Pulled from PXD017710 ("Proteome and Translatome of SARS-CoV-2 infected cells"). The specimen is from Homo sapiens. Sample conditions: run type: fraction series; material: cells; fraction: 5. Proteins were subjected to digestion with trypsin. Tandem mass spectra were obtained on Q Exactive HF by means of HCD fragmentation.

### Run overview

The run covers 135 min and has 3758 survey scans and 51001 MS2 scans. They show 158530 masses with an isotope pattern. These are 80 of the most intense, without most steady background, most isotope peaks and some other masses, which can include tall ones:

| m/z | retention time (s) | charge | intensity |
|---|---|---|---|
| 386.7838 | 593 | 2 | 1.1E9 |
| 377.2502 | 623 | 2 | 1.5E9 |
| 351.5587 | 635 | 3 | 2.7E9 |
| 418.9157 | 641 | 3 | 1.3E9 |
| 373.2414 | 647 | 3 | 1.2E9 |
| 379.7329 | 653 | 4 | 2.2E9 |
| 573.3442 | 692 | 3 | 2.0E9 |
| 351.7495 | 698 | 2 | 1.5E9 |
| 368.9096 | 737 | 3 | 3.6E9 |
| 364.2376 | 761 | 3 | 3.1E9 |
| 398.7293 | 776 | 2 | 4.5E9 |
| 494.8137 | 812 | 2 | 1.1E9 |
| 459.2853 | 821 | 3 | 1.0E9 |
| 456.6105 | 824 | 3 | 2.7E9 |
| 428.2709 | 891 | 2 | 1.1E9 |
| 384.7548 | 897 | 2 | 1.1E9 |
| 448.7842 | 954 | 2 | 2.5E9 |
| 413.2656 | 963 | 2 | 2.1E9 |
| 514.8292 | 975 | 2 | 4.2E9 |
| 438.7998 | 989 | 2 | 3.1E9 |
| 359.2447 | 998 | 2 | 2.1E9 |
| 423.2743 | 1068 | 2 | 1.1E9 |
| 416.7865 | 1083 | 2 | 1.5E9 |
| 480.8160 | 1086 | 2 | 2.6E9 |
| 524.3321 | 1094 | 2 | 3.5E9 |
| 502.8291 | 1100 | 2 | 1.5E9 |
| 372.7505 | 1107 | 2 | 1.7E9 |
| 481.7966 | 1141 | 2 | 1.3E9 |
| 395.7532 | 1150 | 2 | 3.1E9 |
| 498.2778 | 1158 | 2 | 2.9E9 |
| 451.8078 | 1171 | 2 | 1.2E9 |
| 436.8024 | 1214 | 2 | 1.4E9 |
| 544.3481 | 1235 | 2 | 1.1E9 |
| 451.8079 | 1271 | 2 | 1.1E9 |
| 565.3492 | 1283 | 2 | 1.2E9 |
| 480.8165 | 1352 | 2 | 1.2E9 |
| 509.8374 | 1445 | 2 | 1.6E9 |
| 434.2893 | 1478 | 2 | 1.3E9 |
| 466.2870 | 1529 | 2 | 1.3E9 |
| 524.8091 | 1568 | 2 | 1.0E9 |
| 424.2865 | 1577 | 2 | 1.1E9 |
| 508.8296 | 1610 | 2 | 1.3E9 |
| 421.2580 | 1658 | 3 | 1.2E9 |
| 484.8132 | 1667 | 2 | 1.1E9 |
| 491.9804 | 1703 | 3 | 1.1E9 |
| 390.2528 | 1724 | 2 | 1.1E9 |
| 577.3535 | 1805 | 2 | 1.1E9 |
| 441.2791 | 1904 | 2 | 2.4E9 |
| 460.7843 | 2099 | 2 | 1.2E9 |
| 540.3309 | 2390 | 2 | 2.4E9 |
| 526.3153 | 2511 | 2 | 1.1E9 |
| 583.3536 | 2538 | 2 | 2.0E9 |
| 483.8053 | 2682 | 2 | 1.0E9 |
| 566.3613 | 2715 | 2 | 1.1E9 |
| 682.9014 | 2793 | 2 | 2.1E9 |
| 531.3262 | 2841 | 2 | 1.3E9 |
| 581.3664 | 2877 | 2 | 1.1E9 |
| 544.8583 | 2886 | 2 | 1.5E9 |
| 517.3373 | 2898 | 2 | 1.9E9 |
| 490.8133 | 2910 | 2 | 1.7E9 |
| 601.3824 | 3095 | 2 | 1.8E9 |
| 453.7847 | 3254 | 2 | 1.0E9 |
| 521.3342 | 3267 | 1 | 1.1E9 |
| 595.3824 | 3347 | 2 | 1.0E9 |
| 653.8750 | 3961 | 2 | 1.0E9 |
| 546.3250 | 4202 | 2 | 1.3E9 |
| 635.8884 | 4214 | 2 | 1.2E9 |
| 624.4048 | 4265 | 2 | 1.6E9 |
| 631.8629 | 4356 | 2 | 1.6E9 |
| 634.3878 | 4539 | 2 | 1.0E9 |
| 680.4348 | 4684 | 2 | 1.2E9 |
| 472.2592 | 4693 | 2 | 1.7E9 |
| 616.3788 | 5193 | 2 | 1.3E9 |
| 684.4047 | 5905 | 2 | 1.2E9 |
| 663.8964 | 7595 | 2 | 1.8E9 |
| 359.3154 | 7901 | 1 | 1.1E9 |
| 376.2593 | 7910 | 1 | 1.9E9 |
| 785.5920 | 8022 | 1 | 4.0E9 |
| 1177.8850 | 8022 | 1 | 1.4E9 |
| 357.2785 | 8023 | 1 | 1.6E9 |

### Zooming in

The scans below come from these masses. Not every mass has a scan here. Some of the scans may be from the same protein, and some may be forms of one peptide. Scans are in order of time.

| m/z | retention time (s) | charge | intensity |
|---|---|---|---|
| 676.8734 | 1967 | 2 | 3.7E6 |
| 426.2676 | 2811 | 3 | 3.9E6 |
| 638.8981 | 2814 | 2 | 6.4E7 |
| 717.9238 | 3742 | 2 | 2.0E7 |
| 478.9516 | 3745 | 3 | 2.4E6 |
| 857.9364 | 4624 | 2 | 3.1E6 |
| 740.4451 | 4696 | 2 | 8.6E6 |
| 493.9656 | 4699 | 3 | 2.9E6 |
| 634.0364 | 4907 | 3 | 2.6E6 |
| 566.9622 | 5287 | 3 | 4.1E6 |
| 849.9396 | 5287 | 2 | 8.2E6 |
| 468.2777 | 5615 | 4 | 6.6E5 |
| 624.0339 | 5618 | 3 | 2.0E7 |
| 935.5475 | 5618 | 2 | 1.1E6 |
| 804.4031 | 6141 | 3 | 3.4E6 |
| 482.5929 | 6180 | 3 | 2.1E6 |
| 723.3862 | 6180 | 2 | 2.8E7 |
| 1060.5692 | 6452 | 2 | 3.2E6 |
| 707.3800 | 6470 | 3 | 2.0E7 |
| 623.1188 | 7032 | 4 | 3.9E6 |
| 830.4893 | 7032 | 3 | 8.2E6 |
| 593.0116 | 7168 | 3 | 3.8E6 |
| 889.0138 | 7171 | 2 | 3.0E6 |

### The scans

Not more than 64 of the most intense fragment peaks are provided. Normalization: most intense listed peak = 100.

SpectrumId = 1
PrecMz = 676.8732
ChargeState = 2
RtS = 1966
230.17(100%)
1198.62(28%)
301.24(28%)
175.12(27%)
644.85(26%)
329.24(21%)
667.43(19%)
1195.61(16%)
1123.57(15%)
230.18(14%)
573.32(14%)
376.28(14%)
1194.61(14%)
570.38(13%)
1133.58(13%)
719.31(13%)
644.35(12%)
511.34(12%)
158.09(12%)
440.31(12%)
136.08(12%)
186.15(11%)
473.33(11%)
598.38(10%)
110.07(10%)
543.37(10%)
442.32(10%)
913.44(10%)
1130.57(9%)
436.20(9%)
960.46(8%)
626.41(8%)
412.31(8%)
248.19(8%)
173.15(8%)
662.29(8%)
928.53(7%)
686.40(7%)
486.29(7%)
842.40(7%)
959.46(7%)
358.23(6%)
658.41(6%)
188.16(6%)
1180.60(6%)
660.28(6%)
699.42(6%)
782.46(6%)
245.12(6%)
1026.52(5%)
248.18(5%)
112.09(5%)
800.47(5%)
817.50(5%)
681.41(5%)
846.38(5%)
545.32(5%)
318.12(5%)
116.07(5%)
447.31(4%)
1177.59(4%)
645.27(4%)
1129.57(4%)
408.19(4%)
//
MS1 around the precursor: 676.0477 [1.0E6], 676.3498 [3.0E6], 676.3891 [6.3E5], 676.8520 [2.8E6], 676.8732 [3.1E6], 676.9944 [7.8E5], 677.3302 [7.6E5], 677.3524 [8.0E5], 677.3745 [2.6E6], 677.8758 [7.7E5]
Sequence: [TMT6plex]-PLASTTQYSR (99%)
Protein: Myoferlin (MYOF, Q9NZM1) (or a close relative)
Fragment assignments: 175.12 -> y1, 842.40 -> y7, 913.44 -> y8, 1026.52 -> y9, 440.31 -> b2, 511.34 -> b3, 598.38 -> b4, 699.42 -> b5, 800.47 -> b6, 928.53 -> b7, 158.09 -> y1-NH3, 245.12 -> y2-NH3, 408.19 -> y3-NH3, 681.41 -> b5-H2O, 782.46 -> b6-H2O, 412.31 -> a2, 570.38 -> a4, 112.09 -> imm. R-NH3, 136.08 -> imm. Y, 230.17 -> cleaved tag

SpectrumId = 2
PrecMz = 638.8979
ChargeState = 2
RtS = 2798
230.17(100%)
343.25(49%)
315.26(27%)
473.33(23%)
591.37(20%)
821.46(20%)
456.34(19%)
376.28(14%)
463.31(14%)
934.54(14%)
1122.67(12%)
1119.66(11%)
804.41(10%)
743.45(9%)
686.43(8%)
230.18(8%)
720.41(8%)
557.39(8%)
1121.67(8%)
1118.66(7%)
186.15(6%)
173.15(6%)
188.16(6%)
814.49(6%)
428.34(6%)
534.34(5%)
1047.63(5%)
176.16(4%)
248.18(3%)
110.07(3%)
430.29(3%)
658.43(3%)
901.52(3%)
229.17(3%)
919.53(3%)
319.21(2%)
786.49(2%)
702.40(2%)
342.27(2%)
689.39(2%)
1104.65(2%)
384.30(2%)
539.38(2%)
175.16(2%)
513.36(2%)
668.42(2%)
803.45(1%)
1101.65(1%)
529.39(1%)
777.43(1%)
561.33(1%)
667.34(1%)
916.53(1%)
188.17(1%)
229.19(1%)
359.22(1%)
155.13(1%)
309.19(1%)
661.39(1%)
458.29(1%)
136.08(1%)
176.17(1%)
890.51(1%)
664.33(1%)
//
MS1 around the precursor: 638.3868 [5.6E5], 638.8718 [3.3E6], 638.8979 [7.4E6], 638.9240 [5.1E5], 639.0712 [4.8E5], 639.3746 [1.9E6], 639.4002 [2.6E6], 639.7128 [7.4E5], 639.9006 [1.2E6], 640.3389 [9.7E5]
Sequence: [TMT6plex]-LITEGASK[TMT6plex] (99%)
Protein: Isocitrate dehydrogenase [NAD] subunit alpha, mitochondrial (IDH3A, P50213)
Fragment assignments: 376.28 -> y1, 463.31 -> y2, 534.34 -> y3, 591.37 -> y4, 720.41 -> y5, 821.46 -> y6, 934.54 -> y7, 343.25 -> b1, 456.34 -> b2, 557.39 -> b3, 686.43 -> b4, 743.45 -> b5, 814.49 -> b6, 901.52 -> b7, 702.40 -> y5-H2O, 803.45 -> y6-H2O, 916.53 -> y7-H2O, 539.38 -> b3-H2O, 668.42 -> b4-H2O, 315.26 -> a1, 428.34 -> a2, 529.39 -> a3, 658.43 -> a4, 786.49 -> a6, 230.17 -> cleaved tag

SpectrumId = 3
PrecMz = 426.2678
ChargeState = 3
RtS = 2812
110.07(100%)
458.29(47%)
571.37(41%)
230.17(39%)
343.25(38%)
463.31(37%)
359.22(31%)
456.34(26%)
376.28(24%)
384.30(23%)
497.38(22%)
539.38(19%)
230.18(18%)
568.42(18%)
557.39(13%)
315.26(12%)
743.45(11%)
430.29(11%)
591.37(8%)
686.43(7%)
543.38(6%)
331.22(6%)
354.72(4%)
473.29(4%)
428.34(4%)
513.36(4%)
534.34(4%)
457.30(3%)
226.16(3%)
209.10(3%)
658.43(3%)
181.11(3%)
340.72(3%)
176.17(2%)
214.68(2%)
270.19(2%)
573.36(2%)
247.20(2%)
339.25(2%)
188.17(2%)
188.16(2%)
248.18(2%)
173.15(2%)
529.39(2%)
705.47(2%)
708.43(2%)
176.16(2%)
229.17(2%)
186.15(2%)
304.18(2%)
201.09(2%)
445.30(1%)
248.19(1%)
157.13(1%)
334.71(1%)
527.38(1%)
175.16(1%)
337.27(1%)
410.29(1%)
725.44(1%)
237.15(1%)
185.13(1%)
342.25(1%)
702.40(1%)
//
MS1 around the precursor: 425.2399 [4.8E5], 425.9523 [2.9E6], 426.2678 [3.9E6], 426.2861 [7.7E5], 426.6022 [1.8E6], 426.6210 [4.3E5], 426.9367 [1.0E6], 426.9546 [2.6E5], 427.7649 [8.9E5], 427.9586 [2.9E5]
The same neutral mass as scan 2, in a different charge state and at about the same time. The peaks in common include that scan's b2, b3, b4, b5, y1, y2, y3 and y4.
Sequence: [TMT6plex]-LITEGASK[TMT6plex] (99%)
Protein: Isocitrate dehydrogenase [NAD] subunit alpha, mitochondrial (IDH3A, P50213)
Fragment assignments: 376.28 -> y1, 463.31 -> y2, 534.34 -> y3, 591.37 -> y4, 343.25 -> b1, 456.34 -> b2, 557.39 -> b3, 686.43 -> b4, 743.45 -> b5, 445.30 -> y2-H2O, 573.36 -> y4-H2O, 702.40 -> y5-H2O, 539.38 -> b3-H2O, 725.44 -> b5-H2O, 315.26 -> a1, 428.34 -> a2, 529.39 -> a3, 658.43 -> a4, 230.17 -> cleaved tag

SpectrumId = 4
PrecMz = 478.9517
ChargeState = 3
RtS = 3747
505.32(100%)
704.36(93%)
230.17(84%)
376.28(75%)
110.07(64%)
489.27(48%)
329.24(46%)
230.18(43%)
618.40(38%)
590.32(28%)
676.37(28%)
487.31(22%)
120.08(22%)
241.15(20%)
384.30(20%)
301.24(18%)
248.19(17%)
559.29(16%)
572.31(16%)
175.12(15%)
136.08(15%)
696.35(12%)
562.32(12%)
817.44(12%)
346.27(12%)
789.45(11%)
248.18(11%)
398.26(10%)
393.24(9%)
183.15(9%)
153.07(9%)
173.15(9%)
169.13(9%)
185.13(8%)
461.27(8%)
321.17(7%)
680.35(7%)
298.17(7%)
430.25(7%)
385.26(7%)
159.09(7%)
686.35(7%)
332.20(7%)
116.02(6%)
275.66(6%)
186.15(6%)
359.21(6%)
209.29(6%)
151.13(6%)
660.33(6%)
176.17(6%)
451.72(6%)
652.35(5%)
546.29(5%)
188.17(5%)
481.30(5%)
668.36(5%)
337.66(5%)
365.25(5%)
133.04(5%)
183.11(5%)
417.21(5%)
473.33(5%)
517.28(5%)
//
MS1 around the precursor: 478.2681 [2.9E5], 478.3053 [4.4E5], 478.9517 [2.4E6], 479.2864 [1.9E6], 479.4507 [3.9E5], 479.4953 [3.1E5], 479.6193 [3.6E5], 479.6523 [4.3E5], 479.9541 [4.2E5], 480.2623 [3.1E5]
Sequence: [TMT6plex]-VC[Carbamidomethyl]TNIIEK[TMT6plex] (99%)
Protein: Myoferlin (MYOF, Q9NZM1)
Fragment assignments: 376.28 -> y1, 505.32 -> y2, 618.40 -> y3, 329.24 -> b1, 489.27 -> b2, 590.32 -> b3, 704.36 -> b4, 817.44 -> b5, 487.31 -> y2-H2O, 572.31 -> b3-H2O, 686.35 -> b4-H2O, 301.24 -> a1, 461.27 -> a2, 562.32 -> a3, 676.37 -> a4, 789.45 -> a5, 133.04 -> imm. C(cam), 230.17 -> cleaved tag

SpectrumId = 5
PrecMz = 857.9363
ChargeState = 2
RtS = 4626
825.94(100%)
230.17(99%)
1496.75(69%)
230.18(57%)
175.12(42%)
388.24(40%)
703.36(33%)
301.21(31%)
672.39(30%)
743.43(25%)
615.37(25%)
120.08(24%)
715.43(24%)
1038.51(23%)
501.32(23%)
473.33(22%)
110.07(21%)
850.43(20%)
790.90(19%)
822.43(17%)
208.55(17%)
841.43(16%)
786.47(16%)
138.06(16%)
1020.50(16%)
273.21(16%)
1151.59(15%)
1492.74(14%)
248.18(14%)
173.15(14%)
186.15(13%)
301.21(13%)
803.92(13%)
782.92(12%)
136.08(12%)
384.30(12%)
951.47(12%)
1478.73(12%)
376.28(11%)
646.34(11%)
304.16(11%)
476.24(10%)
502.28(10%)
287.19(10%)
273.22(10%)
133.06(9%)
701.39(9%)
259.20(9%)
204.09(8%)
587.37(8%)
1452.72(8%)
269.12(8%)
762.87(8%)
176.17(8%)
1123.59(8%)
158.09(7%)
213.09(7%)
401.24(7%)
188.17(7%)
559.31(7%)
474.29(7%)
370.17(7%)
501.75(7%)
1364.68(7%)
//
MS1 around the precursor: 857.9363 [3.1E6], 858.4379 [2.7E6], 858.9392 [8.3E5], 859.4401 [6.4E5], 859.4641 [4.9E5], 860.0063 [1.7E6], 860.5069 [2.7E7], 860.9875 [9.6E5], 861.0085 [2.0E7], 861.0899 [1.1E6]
Sequence: [TMT6plex]-GGGTGSGFTSLLM[Oxidation]ER (99%)
Protein: Tubulin alpha-1B chain (TUBA1B, P68363) (or a close relative)
Fragment assignments: 175.12 -> y1, 304.16 -> y2, 287.19 -> b1, 401.24 -> b3, 502.28 -> b4, 559.31 -> b5, 646.34 -> b6, 703.36 -> b7, 850.43 -> b8, 951.47 -> b9, 1038.51 -> b10, 1151.59 -> b11, 158.09 -> y1-NH3, 1364.68 -> y14-CH4SO, 1020.50 -> b10-H2O, 259.20 -> a1, 474.29 -> a4, 822.43 -> a8, 1123.59 -> a11, 825.94 -> p-CH4SO++, 120.08 -> imm. F, 230.17 -> cleaved tag

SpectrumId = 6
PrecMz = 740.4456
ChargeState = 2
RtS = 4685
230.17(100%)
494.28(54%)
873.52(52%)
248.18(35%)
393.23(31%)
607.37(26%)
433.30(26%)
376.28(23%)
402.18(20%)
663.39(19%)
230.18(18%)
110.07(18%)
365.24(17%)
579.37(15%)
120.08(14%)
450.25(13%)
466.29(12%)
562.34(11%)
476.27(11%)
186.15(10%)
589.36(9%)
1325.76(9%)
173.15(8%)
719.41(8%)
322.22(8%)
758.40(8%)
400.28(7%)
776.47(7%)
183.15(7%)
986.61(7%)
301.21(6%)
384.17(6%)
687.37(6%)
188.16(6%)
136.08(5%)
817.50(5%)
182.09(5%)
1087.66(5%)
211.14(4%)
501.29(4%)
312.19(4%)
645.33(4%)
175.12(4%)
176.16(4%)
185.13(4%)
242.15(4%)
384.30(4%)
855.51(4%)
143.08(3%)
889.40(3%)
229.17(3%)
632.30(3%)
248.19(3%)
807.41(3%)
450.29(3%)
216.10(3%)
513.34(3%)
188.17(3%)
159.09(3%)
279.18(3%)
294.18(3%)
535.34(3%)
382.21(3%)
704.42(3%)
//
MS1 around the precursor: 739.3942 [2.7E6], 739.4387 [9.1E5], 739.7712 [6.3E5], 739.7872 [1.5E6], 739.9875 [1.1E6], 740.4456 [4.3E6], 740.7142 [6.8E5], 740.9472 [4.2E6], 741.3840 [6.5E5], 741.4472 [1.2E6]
Sequence: [TMT6plex]-YTLPLTEGK[TMT6plex] (99%)
Protein: Myoferlin (MYOF, Q9NZM1)
Fragment assignments: 376.28 -> y1, 433.30 -> y2, 562.34 -> y3, 663.39 -> y4, 776.47 -> y5, 873.52 -> y6, 986.61 -> y7, 1087.66 -> y8, 393.23 -> b1, 494.28 -> b2, 607.37 -> b3, 704.42 -> b4, 817.50 -> b5, 855.51 -> y6-H2O, 476.27 -> b2-H2O, 589.36 -> b3-H2O, 365.24 -> a1, 466.29 -> a2, 579.37 -> a3, 183.15 -> LP-CO internal, 211.14 -> LP internal, 294.18 -> TLP-H2O internal, 312.19 -> TLP internal, 136.08 -> imm. Y, 230.17 -> cleaved tag

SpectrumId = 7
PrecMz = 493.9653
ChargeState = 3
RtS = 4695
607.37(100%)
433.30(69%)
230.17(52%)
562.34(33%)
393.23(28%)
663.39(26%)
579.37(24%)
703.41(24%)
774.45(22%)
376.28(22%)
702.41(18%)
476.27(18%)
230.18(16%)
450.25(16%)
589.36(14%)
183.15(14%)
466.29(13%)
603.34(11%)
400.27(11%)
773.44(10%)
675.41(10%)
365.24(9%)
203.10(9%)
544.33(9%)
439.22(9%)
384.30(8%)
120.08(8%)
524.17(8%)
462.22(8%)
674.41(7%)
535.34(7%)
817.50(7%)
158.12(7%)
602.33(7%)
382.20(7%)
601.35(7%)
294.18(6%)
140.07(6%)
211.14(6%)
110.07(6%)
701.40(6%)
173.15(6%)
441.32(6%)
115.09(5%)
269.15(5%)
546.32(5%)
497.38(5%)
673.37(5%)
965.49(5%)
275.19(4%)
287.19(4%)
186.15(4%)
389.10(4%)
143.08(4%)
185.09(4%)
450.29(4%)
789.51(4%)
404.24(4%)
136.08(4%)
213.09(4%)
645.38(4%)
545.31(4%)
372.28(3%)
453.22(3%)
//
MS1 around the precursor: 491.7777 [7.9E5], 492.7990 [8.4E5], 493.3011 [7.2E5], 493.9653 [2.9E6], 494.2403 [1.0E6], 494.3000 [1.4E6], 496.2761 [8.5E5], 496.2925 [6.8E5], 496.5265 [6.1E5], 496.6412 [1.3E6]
Same neutral mass as scan 6, in a different charge state and at about the same time. Recurring here: that scan's b1, b3, b5, y1, y2, y3 and y4.
Sequence: [TMT6plex]-YTLPLTEGK[TMT6plex] (99%)
Protein: Myoferlin (MYOF, Q9NZM1)
Fragment assignments: 376.28 -> y1, 433.30 -> y2, 562.34 -> y3, 663.39 -> y4, 544.33 -> y8++, 393.23 -> b1, 607.37 -> b3, 817.50 -> b5, 545.31 -> y3-NH3, 645.38 -> y4-H2O, 476.27 -> b2-H2O, 589.36 -> b3-H2O, 365.24 -> a1, 466.29 -> a2, 579.37 -> a3, 789.51 -> a5, 183.15 -> LP-CO internal, 211.14 -> LP internal, 136.08 -> imm. Y, 230.17 -> cleaved tag

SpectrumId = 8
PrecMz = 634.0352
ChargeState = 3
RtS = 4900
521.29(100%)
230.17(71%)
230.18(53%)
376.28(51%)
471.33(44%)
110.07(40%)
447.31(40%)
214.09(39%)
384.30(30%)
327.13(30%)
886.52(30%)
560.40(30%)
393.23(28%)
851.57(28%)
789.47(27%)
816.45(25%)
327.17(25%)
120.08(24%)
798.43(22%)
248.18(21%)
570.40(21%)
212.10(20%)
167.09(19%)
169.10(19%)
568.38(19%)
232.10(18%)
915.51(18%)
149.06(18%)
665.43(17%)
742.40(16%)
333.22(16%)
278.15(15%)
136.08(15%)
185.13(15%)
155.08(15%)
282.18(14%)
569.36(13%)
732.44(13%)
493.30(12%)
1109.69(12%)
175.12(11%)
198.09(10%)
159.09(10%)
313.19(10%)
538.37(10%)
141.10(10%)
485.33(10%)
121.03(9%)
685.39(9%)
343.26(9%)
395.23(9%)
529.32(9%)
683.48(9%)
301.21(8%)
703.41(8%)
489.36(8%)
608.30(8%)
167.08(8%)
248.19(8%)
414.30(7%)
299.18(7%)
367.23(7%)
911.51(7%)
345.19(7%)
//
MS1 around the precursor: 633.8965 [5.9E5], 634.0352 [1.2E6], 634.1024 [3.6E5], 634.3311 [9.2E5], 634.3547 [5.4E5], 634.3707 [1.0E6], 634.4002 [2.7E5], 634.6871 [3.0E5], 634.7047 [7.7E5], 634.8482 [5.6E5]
Sequence: [TMT6plex]-YQPPTVVPGGDLAK[TMT6plex] (99%)
Protein: Tubulin alpha-1B chain (TUBA1B, P68363) (or a close relative)
Fragment assignments: 376.28 -> y1, 447.31 -> y2, 560.40 -> y3, 732.44 -> y5, 789.47 -> y6, 886.52 -> y7, 493.30 -> y8++, 393.23 -> b1, 521.29 -> b2, 816.45 -> b5, 915.51 -> b6, 798.43 -> b5-H2O, 212.10 -> PGG internal, 327.13 -> PGGD internal, 395.23 -> PPTV internal, 136.08 -> imm. Y, 230.17 -> cleaved tag

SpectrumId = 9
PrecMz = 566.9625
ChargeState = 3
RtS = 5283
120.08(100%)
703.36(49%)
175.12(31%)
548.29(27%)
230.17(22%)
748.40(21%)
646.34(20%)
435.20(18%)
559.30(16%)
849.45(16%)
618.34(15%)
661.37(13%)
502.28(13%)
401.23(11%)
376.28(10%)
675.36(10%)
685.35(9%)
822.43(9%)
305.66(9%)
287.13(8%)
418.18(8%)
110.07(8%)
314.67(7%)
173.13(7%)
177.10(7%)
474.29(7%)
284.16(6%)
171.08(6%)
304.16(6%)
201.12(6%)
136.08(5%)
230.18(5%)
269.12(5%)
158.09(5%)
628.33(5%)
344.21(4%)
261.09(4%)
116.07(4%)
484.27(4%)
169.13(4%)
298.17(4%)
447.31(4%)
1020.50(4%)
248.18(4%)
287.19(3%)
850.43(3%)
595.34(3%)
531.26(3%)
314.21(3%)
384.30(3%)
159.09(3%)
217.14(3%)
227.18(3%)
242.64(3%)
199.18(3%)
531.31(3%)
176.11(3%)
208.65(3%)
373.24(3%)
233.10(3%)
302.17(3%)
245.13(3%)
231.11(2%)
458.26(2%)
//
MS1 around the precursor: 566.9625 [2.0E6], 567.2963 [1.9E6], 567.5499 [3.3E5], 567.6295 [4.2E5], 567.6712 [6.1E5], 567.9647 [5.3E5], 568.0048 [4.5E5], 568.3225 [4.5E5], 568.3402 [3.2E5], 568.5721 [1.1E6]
Relative to scan 5, the neutral mass is about 15.99 Da lighter. Shared peaks include scan 5's b3, b4, b5, b6, b7, b8, y1 and y2.
Sequence: [TMT6plex]-GGGTGSGFTSLLMER (99%)
Protein: Tubulin alpha-1B chain (TUBA1B, P68363) (or a close relative)
Fragment assignments: 175.12 -> y1, 304.16 -> y2, 435.20 -> y3, 548.29 -> y4, 661.37 -> y5, 748.40 -> y6, 849.45 -> y7, 287.19 -> b1, 344.21 -> b2, 401.23 -> b3, 502.28 -> b4, 559.30 -> b5, 646.34 -> b6, 703.36 -> b7, 850.43 -> b8, 158.09 -> y1-NH3, 287.13 -> y2-NH3, 418.18 -> y3-NH3, 531.26 -> y4-NH3, 484.27 -> b4-H2O, 628.33 -> b6-H2O, 685.35 -> b7-H2O, 1020.50 -> b10-H2O, 373.24 -> a3, 474.29 -> a4, 531.31 -> a5, 618.34 -> a6, 675.36 -> a7, 822.43 -> a8, 173.13 -> SL-CO internal, 199.18 -> LL-CO internal, 201.12 -> SL internal, 217.14 -> LM-CO internal, 227.18 -> LL internal, 233.10 -> ME-CO internal, 245.13 -> LM internal, 261.09 -> ME internal, 284.16 -> TSL-H2O internal, 302.17 -> TSL internal, 314.21 -> SLL internal, 120.08 -> imm. F, 230.17 -> cleaved tag

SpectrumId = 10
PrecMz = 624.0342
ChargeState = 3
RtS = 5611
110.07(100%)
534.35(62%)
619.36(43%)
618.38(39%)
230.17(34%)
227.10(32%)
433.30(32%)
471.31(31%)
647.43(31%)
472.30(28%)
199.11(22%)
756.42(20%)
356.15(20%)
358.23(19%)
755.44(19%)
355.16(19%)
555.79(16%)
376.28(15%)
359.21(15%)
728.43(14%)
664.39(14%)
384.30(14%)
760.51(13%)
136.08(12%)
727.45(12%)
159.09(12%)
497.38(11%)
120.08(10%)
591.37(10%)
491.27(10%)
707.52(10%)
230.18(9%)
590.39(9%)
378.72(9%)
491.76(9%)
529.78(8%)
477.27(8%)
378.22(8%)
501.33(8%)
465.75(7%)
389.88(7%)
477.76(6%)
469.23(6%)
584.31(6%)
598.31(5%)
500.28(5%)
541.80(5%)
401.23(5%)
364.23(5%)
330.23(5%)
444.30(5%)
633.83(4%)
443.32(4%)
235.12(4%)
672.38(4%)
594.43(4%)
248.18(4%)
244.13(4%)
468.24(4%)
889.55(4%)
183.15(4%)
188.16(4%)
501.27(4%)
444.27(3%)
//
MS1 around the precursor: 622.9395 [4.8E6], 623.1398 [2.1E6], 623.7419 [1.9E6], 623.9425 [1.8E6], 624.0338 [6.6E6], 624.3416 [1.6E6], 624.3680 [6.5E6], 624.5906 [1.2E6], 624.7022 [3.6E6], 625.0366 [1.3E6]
Sequence: [TMT6plex]-QLFHPEQ[Deamidated]LITGK[TMT6plex] (85%); else [TMT6plex]-Q[Deamidated]LFHPEQLITGK[TMT6plex] (10%)
Protein: Tubulin alpha-1B chain (TUBA1B, P68363) (or a close relative)
Fragment assignments (first sequence): 376.28 -> y1, 433.30 -> y2, 534.35 -> y3, 647.43 -> y4, 760.51 -> y5, 889.55 -> y6, 358.23 -> b1, 471.31 -> b2, 618.38 -> b3, 755.44 -> b4, 378.22 -> b4++, 491.27 -> b6++, 555.79 -> b7++, 330.23 -> a1, 443.32 -> a2, 590.39 -> a3, 727.45 -> a4, 199.11 -> PE-CO internal, 227.10 -> PE internal, 235.12 -> HP internal, 356.15 -> PEQ[Deamidated] internal, 469.23 -> PEQ[Deamidated]L internal, 110.07 -> imm. H, 120.08 -> imm. F, 230.17 -> cleaved tag

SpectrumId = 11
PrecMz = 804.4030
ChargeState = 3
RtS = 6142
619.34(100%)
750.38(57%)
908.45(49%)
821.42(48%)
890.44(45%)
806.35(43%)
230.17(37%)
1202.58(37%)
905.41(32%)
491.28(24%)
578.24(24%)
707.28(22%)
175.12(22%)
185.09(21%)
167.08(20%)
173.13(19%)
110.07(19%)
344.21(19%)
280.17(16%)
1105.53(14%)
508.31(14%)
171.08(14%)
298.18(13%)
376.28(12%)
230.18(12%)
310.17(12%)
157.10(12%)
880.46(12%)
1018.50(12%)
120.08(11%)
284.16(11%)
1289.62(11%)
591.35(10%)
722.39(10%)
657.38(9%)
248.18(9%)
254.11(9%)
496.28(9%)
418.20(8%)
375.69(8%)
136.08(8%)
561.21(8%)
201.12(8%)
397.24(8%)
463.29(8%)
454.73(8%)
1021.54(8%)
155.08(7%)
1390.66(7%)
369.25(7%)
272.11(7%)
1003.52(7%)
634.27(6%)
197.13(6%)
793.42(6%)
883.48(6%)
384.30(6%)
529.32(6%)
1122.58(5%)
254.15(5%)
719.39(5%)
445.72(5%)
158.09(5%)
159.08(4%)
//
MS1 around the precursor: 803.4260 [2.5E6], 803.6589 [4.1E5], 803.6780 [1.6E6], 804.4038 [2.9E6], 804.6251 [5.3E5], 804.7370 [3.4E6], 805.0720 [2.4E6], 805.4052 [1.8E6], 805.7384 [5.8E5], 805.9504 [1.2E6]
Sequence: [TMT6plex]-NFQMASITSPSLVVEC[Carbamidomethyl]GGER (99%)
Protein: Myoferlin (MYOF, Q9NZM1)
Fragment assignments: 175.12 -> y1, 418.20 -> y4, 578.24 -> y5, 707.28 -> y6, 806.35 -> y7, 905.41 -> y8, 1018.50 -> y9, 1105.53 -> y10, 1202.58 -> y11, 1289.62 -> y12, 1390.66 -> y13, 344.21 -> b1, 491.28 -> b2, 619.34 -> b3, 750.38 -> b4, 821.42 -> b5, 908.45 -> b6, 1021.54 -> b7, 1122.58 -> b8, 158.09 -> y1-NH3, 561.21 -> y5-NH3, 890.44 -> b6-H2O, 1003.52 -> b7-H2O, 463.29 -> a2, 591.35 -> a3, 722.39 -> a4, 793.42 -> a5, 880.46 -> a6, 157.10 -> SP-CO internal, 159.08 -> AS internal, 167.08 -> SP-H2O internal, 173.13 -> SI-CO internal, 185.09 -> SP internal, 201.12 -> SI internal, 280.17 -> PSL-H2O internal, 298.18 -> PSL internal, 397.24 -> PSLV internal, 120.08 -> imm. F, 230.17 -> cleaved tag

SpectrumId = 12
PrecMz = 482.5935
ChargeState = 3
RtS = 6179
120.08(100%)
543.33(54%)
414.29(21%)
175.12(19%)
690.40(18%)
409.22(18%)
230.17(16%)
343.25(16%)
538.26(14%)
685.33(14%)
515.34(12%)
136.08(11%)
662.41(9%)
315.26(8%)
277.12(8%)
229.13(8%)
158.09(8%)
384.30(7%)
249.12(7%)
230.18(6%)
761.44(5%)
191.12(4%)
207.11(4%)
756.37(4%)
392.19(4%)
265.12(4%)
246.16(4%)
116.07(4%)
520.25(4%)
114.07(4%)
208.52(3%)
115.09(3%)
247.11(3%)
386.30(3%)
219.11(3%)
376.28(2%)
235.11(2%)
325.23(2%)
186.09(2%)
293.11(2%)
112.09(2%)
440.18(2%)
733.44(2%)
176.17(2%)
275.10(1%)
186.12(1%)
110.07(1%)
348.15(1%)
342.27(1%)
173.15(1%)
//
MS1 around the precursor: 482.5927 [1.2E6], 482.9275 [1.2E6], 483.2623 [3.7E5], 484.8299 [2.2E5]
Sequence: [TMT6plex]-IAEFAFEYAR (99%)
Protein: Isocitrate dehydrogenase [NAD] subunit alpha, mitochondrial (IDH3A, P50213)
Fragment assignments: 175.12 -> y1, 246.16 -> y2, 409.22 -> y3, 538.26 -> y4, 685.33 -> y5, 756.37 -> y6, 343.25 -> b1, 414.29 -> b2, 543.33 -> b3, 690.40 -> b4, 761.44 -> b5, 158.09 -> y1-NH3, 229.13 -> y2-NH3, 392.19 -> y3-NH3, 520.25 -> y4-H2O, 315.26 -> a1, 386.30 -> a2, 515.34 -> a3, 662.41 -> a4, 733.44 -> a5, 191.12 -> FA-CO internal, 207.11 -> YA-CO internal, 219.11 -> FA internal, 235.11 -> YA internal, 249.12 -> EF-CO internal, 265.12 -> EY-CO internal, 275.10 -> EY-H2O internal, 277.12 -> EF internal, 293.11 -> EY internal, 348.15 -> AEF internal, 440.18 -> FEY internal, 112.09 -> imm. R-NH3, 120.08 -> imm. F, 136.08 -> imm. Y, 230.17 -> cleaved tag

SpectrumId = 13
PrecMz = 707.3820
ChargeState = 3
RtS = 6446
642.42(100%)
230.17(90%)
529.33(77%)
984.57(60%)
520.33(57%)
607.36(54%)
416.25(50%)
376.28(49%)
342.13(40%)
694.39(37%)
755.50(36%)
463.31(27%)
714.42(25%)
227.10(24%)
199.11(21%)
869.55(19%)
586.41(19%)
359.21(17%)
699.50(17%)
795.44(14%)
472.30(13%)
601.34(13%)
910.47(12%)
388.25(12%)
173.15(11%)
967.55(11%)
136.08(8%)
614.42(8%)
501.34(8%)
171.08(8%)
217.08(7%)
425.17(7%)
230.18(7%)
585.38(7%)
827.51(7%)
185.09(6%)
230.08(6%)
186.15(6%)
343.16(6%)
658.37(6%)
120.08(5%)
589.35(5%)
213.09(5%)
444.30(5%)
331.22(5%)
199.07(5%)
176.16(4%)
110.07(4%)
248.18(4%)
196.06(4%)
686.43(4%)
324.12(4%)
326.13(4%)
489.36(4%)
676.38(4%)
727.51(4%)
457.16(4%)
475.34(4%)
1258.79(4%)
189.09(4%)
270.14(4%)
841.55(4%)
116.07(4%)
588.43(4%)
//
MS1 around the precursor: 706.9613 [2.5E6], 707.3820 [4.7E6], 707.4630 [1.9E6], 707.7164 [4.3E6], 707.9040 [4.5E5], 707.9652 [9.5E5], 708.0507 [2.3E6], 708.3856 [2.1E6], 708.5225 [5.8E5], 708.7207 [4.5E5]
Sequence: [TMT6plex]-WLLLNDPEDTSSGSK[TMT6plex] (99%)
Protein: Myoferlin (MYOF, Q9NZM1)
Fragment assignments: 376.28 -> y1, 463.31 -> y2, 520.33 -> y3, 607.36 -> y4, 694.39 -> y5, 795.44 -> y6, 910.47 -> y7, 416.25 -> b1, 529.33 -> b2, 642.42 -> b3, 755.50 -> b4, 869.55 -> b5, 984.57 -> b6, 589.35 -> y4-H2O, 676.38 -> y5-H2O, 967.55 -> b6-NH3, 388.25 -> a1, 501.34 -> a2, 614.42 -> a3, 727.51 -> a4, 841.55 -> a5, 171.08 -> TS-H2O internal, 185.09 -> DP-CO internal, 189.09 -> TS internal, 199.07 -> DT-H2O internal, 199.11 -> PE-CO internal, 213.09 -> DP internal, 217.08 -> DT internal, 227.10 -> PE internal, 230.08 -> ND internal, 324.12 -> DPE-H2O internal, 342.13 -> DPE internal, 343.16 -> LND internal, 457.16 -> DPED internal, 230.17 -> cleaved tag

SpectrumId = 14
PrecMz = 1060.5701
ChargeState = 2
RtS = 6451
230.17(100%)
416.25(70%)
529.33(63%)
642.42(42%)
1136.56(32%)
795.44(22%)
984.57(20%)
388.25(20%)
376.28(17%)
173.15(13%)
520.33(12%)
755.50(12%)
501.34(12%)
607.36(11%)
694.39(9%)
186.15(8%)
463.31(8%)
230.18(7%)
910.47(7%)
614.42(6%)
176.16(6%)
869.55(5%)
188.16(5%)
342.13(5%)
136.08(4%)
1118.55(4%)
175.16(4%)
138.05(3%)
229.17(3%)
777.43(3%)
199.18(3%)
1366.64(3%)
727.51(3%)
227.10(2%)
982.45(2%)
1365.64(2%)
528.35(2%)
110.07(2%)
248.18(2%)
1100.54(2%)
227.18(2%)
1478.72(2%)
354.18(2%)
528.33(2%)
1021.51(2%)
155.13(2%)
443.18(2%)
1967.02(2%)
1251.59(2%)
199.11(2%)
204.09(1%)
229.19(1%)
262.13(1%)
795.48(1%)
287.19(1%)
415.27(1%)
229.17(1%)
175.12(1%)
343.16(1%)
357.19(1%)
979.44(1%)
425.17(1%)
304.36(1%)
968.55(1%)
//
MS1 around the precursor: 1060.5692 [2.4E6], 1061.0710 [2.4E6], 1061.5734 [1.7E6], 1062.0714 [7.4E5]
The same neutral mass as scan 13, in a different charge state and at about the same time. Recurring here: scan 13's b6, y1, y2, y3, y4, y5, y6 and y7.
Sequence: [TMT6plex]-WLLLNDPEDTSSGSK[TMT6plex] (99%)
Protein: Myoferlin (MYOF, Q9NZM1)
Fragment assignments: 376.28 -> y1, 463.31 -> y2, 520.33 -> y3, 607.36 -> y4, 694.39 -> y5, 795.44 -> y6, 910.47 -> y7, 1136.56 -> y9, 1251.59 -> y10, 1365.64 -> y11, 1478.72 -> y12, 416.25 -> b1, 529.33 -> b2, 642.42 -> b3, 755.50 -> b4, 869.55 -> b5, 984.57 -> b6, 777.43 -> y6-H2O, 1021.51 -> y8-H2O, 1118.55 -> y9-H2O, 388.25 -> a1, 501.34 -> a2, 614.42 -> a3, 727.51 -> a4, 199.11 -> PE-CO internal, 199.18 -> LL-CO internal, 227.10 -> PE internal, 227.18 -> LL internal, 342.13 -> DPE internal, 343.16 -> LND internal, 443.18 -> PEDT internal, 230.17 -> cleaved tag, 1366.64 -> y11 isotope

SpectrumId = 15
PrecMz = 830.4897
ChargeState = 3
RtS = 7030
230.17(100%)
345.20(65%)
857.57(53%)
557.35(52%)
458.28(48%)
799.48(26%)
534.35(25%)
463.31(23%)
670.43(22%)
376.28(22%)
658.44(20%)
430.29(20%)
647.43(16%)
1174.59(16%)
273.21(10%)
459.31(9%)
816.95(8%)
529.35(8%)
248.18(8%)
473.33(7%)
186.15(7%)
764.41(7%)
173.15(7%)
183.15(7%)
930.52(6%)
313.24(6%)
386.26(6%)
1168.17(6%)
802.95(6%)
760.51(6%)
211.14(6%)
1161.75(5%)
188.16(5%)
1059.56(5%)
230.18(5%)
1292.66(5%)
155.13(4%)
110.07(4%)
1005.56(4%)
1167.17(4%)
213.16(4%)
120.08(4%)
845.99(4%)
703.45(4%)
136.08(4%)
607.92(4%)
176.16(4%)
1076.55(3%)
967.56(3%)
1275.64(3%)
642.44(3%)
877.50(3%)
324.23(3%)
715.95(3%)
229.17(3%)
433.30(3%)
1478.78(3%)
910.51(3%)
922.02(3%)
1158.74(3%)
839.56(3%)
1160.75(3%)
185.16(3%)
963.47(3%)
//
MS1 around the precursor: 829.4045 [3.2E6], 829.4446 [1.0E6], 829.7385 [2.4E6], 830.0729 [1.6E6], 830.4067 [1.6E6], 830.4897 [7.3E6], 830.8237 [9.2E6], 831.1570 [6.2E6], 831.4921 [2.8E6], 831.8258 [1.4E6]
Sequence: [TMT6plex]-DIVIEMEDTK[TMT6plex]PLLASK[TMT6plex] (99%)
Protein: Myoferlin (MYOF, Q9NZM1)
Fragment assignments: 376.28 -> y1, 463.31 -> y2, 534.35 -> y3, 647.43 -> y4, 760.51 -> y5, 857.57 -> y6, 607.92 -> y7++, 658.44 -> y8++, 715.95 -> y9++, 845.99 -> y11++, 910.51 -> y12++, 345.20 -> b1, 458.28 -> b2, 557.35 -> b3, 670.43 -> b4, 799.48 -> b5, 930.52 -> b6, 1059.56 -> b7, 1174.59 -> b8, 1275.64 -> b9, 816.95 -> b10++, 922.02 -> b12++, 839.56 -> y6-H2O, 1005.56 -> b14-NH3++, 430.29 -> a2, 529.35 -> a3, 642.44 -> a4, 183.15 -> PL-CO internal, 185.16 -> IV-CO internal, 211.14 -> PL internal, 213.16 -> IV internal, 324.23 -> PLL internal, 459.31 -> TK[TMT6plex] internal, 230.17 -> cleaved tag

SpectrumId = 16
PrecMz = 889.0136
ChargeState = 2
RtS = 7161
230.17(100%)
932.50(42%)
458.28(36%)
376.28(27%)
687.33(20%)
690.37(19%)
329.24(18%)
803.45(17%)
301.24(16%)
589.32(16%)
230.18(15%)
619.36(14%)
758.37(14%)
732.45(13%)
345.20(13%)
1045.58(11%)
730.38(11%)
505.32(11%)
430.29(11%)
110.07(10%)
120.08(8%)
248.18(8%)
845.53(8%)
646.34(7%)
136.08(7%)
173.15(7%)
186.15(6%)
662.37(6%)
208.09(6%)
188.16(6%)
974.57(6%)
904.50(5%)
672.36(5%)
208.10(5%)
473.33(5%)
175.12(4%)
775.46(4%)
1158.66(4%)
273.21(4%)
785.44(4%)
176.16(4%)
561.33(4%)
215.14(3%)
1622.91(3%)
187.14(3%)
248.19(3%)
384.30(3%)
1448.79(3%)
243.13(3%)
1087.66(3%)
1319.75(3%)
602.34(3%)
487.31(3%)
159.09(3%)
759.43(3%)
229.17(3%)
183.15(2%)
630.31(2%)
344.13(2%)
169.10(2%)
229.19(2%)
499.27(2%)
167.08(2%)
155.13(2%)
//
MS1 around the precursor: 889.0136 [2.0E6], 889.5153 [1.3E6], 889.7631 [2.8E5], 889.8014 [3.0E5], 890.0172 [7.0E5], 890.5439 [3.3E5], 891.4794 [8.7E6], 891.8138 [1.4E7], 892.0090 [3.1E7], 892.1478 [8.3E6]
Sequence: [TMT6plex]-VEMTLEILNEK[TMT6plex] (99%)
Protein: Myoferlin (MYOF, Q9NZM1)
Fragment assignments: 376.28 -> y1, 505.32 -> y2, 619.36 -> y3, 732.45 -> y4, 845.53 -> y5, 974.57 -> y6, 1087.66 -> y7, 1319.75 -> y9, 1448.79 -> y10, 329.24 -> b1, 458.28 -> b2, 589.32 -> b3, 690.37 -> b4, 803.45 -> b5, 932.50 -> b6, 1045.58 -> b7, 1158.66 -> b8, 487.31 -> y2-H2O, 602.34 -> y3-NH3, 672.36 -> b4-H2O, 785.44 -> b5-H2O, 301.24 -> a1, 430.29 -> a2, 561.33 -> a3, 662.37 -> a4, 775.46 -> a5, 904.50 -> a6, 187.14 -> TL-CO internal, 215.14 -> TL internal, 243.13 -> LE internal, 230.17 -> cleaved tag

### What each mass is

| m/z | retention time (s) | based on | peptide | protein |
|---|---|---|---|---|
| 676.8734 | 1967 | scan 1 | [TMT6plex]-PLASTTQYSR | MYOF (or a close relative) |
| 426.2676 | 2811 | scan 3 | [TMT6plex]-LITEGASK[TMT6plex] | IDH3A |
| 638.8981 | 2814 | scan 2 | [TMT6plex]-LITEGASK[TMT6plex] | IDH3A |
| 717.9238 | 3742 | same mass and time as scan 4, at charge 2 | [TMT6plex]-VC[Carbamidomethyl]TNIIEK[TMT6plex] | MYOF |
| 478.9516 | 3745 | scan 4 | [TMT6plex]-VC[Carbamidomethyl]TNIIEK[TMT6plex] | MYOF |
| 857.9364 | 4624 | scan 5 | [TMT6plex]-GGGTGSGFTSLLM[Oxidation]ER | TUBA1B (or a close relative) |
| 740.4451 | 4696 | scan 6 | [TMT6plex]-YTLPLTEGK[TMT6plex] | MYOF |
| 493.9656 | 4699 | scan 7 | [TMT6plex]-YTLPLTEGK[TMT6plex] | MYOF |
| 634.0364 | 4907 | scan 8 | [TMT6plex]-YQPPTVVPGGDLAK[TMT6plex] | TUBA1B (or a close relative) |
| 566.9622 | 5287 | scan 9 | [TMT6plex]-GGGTGSGFTSLLMER | TUBA1B (or a close relative) |
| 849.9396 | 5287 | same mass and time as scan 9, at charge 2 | [TMT6plex]-GGGTGSGFTSLLMER | TUBA1B (or a close relative) |
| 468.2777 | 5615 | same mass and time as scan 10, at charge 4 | [TMT6plex]-QLFHPEQ[Deamidated]LITGK[TMT6plex] (site uncertain) | TUBA1B (or a close relative) |
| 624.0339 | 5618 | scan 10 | [TMT6plex]-QLFHPEQ[Deamidated]LITGK[TMT6plex] (site uncertain) | TUBA1B (or a close relative) |
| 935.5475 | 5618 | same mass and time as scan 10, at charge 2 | [TMT6plex]-QLFHPEQ[Deamidated]LITGK[TMT6plex] (site uncertain) | TUBA1B (or a close relative) |
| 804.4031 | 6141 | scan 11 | [TMT6plex]-NFQMASITSPSLVVEC[Carbamidomethyl]GGER | MYOF |
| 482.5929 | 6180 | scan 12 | [TMT6plex]-IAEFAFEYAR | IDH3A |
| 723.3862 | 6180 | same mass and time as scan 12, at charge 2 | [TMT6plex]-IAEFAFEYAR | IDH3A |
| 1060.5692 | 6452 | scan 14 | [TMT6plex]-WLLLNDPEDTSSGSK[TMT6plex] | MYOF |
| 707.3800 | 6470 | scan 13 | [TMT6plex]-WLLLNDPEDTSSGSK[TMT6plex] | MYOF |
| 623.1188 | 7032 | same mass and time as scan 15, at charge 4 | [TMT6plex]-DIVIEMEDTK[TMT6plex]PLLASK[TMT6plex] | MYOF |
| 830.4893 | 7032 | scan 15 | [TMT6plex]-DIVIEMEDTK[TMT6plex]PLLASK[TMT6plex] | MYOF |
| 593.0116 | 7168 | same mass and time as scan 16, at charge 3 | [TMT6plex]-VEMTLEILNEK[TMT6plex] | MYOF |
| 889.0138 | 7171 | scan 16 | [TMT6plex]-VEMTLEILNEK[TMT6plex] | MYOF |

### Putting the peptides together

- Scans 1, 4, 6, 7, 11, 13, 14, 15 and 16: 7 peptides of Myoferlin (MYOF, Q9NZM1). These scans cover residues 299-313, 408-415, 612-621, 704-712, 1318-1337, 1427-1442 and 1966-1976 of its 2061 residues. 1 of the peptides could also come from a close relative.
- Scans 2, 3 and 12: 2 peptides of Isocitrate dehydrogenase [NAD] subunit alpha, mitochondrial (IDH3A, P50213). These scans cover residues 170-177 and 179-188 of its 366 residues.
- Scans 5, 8, 9 and 10: 3 peptides of Tubulin alpha-1B chain (TUBA1B, P68363). These scans cover residues 85-96, 142-156 and 357-370 of its 451 residues. Each could also come from a close relative.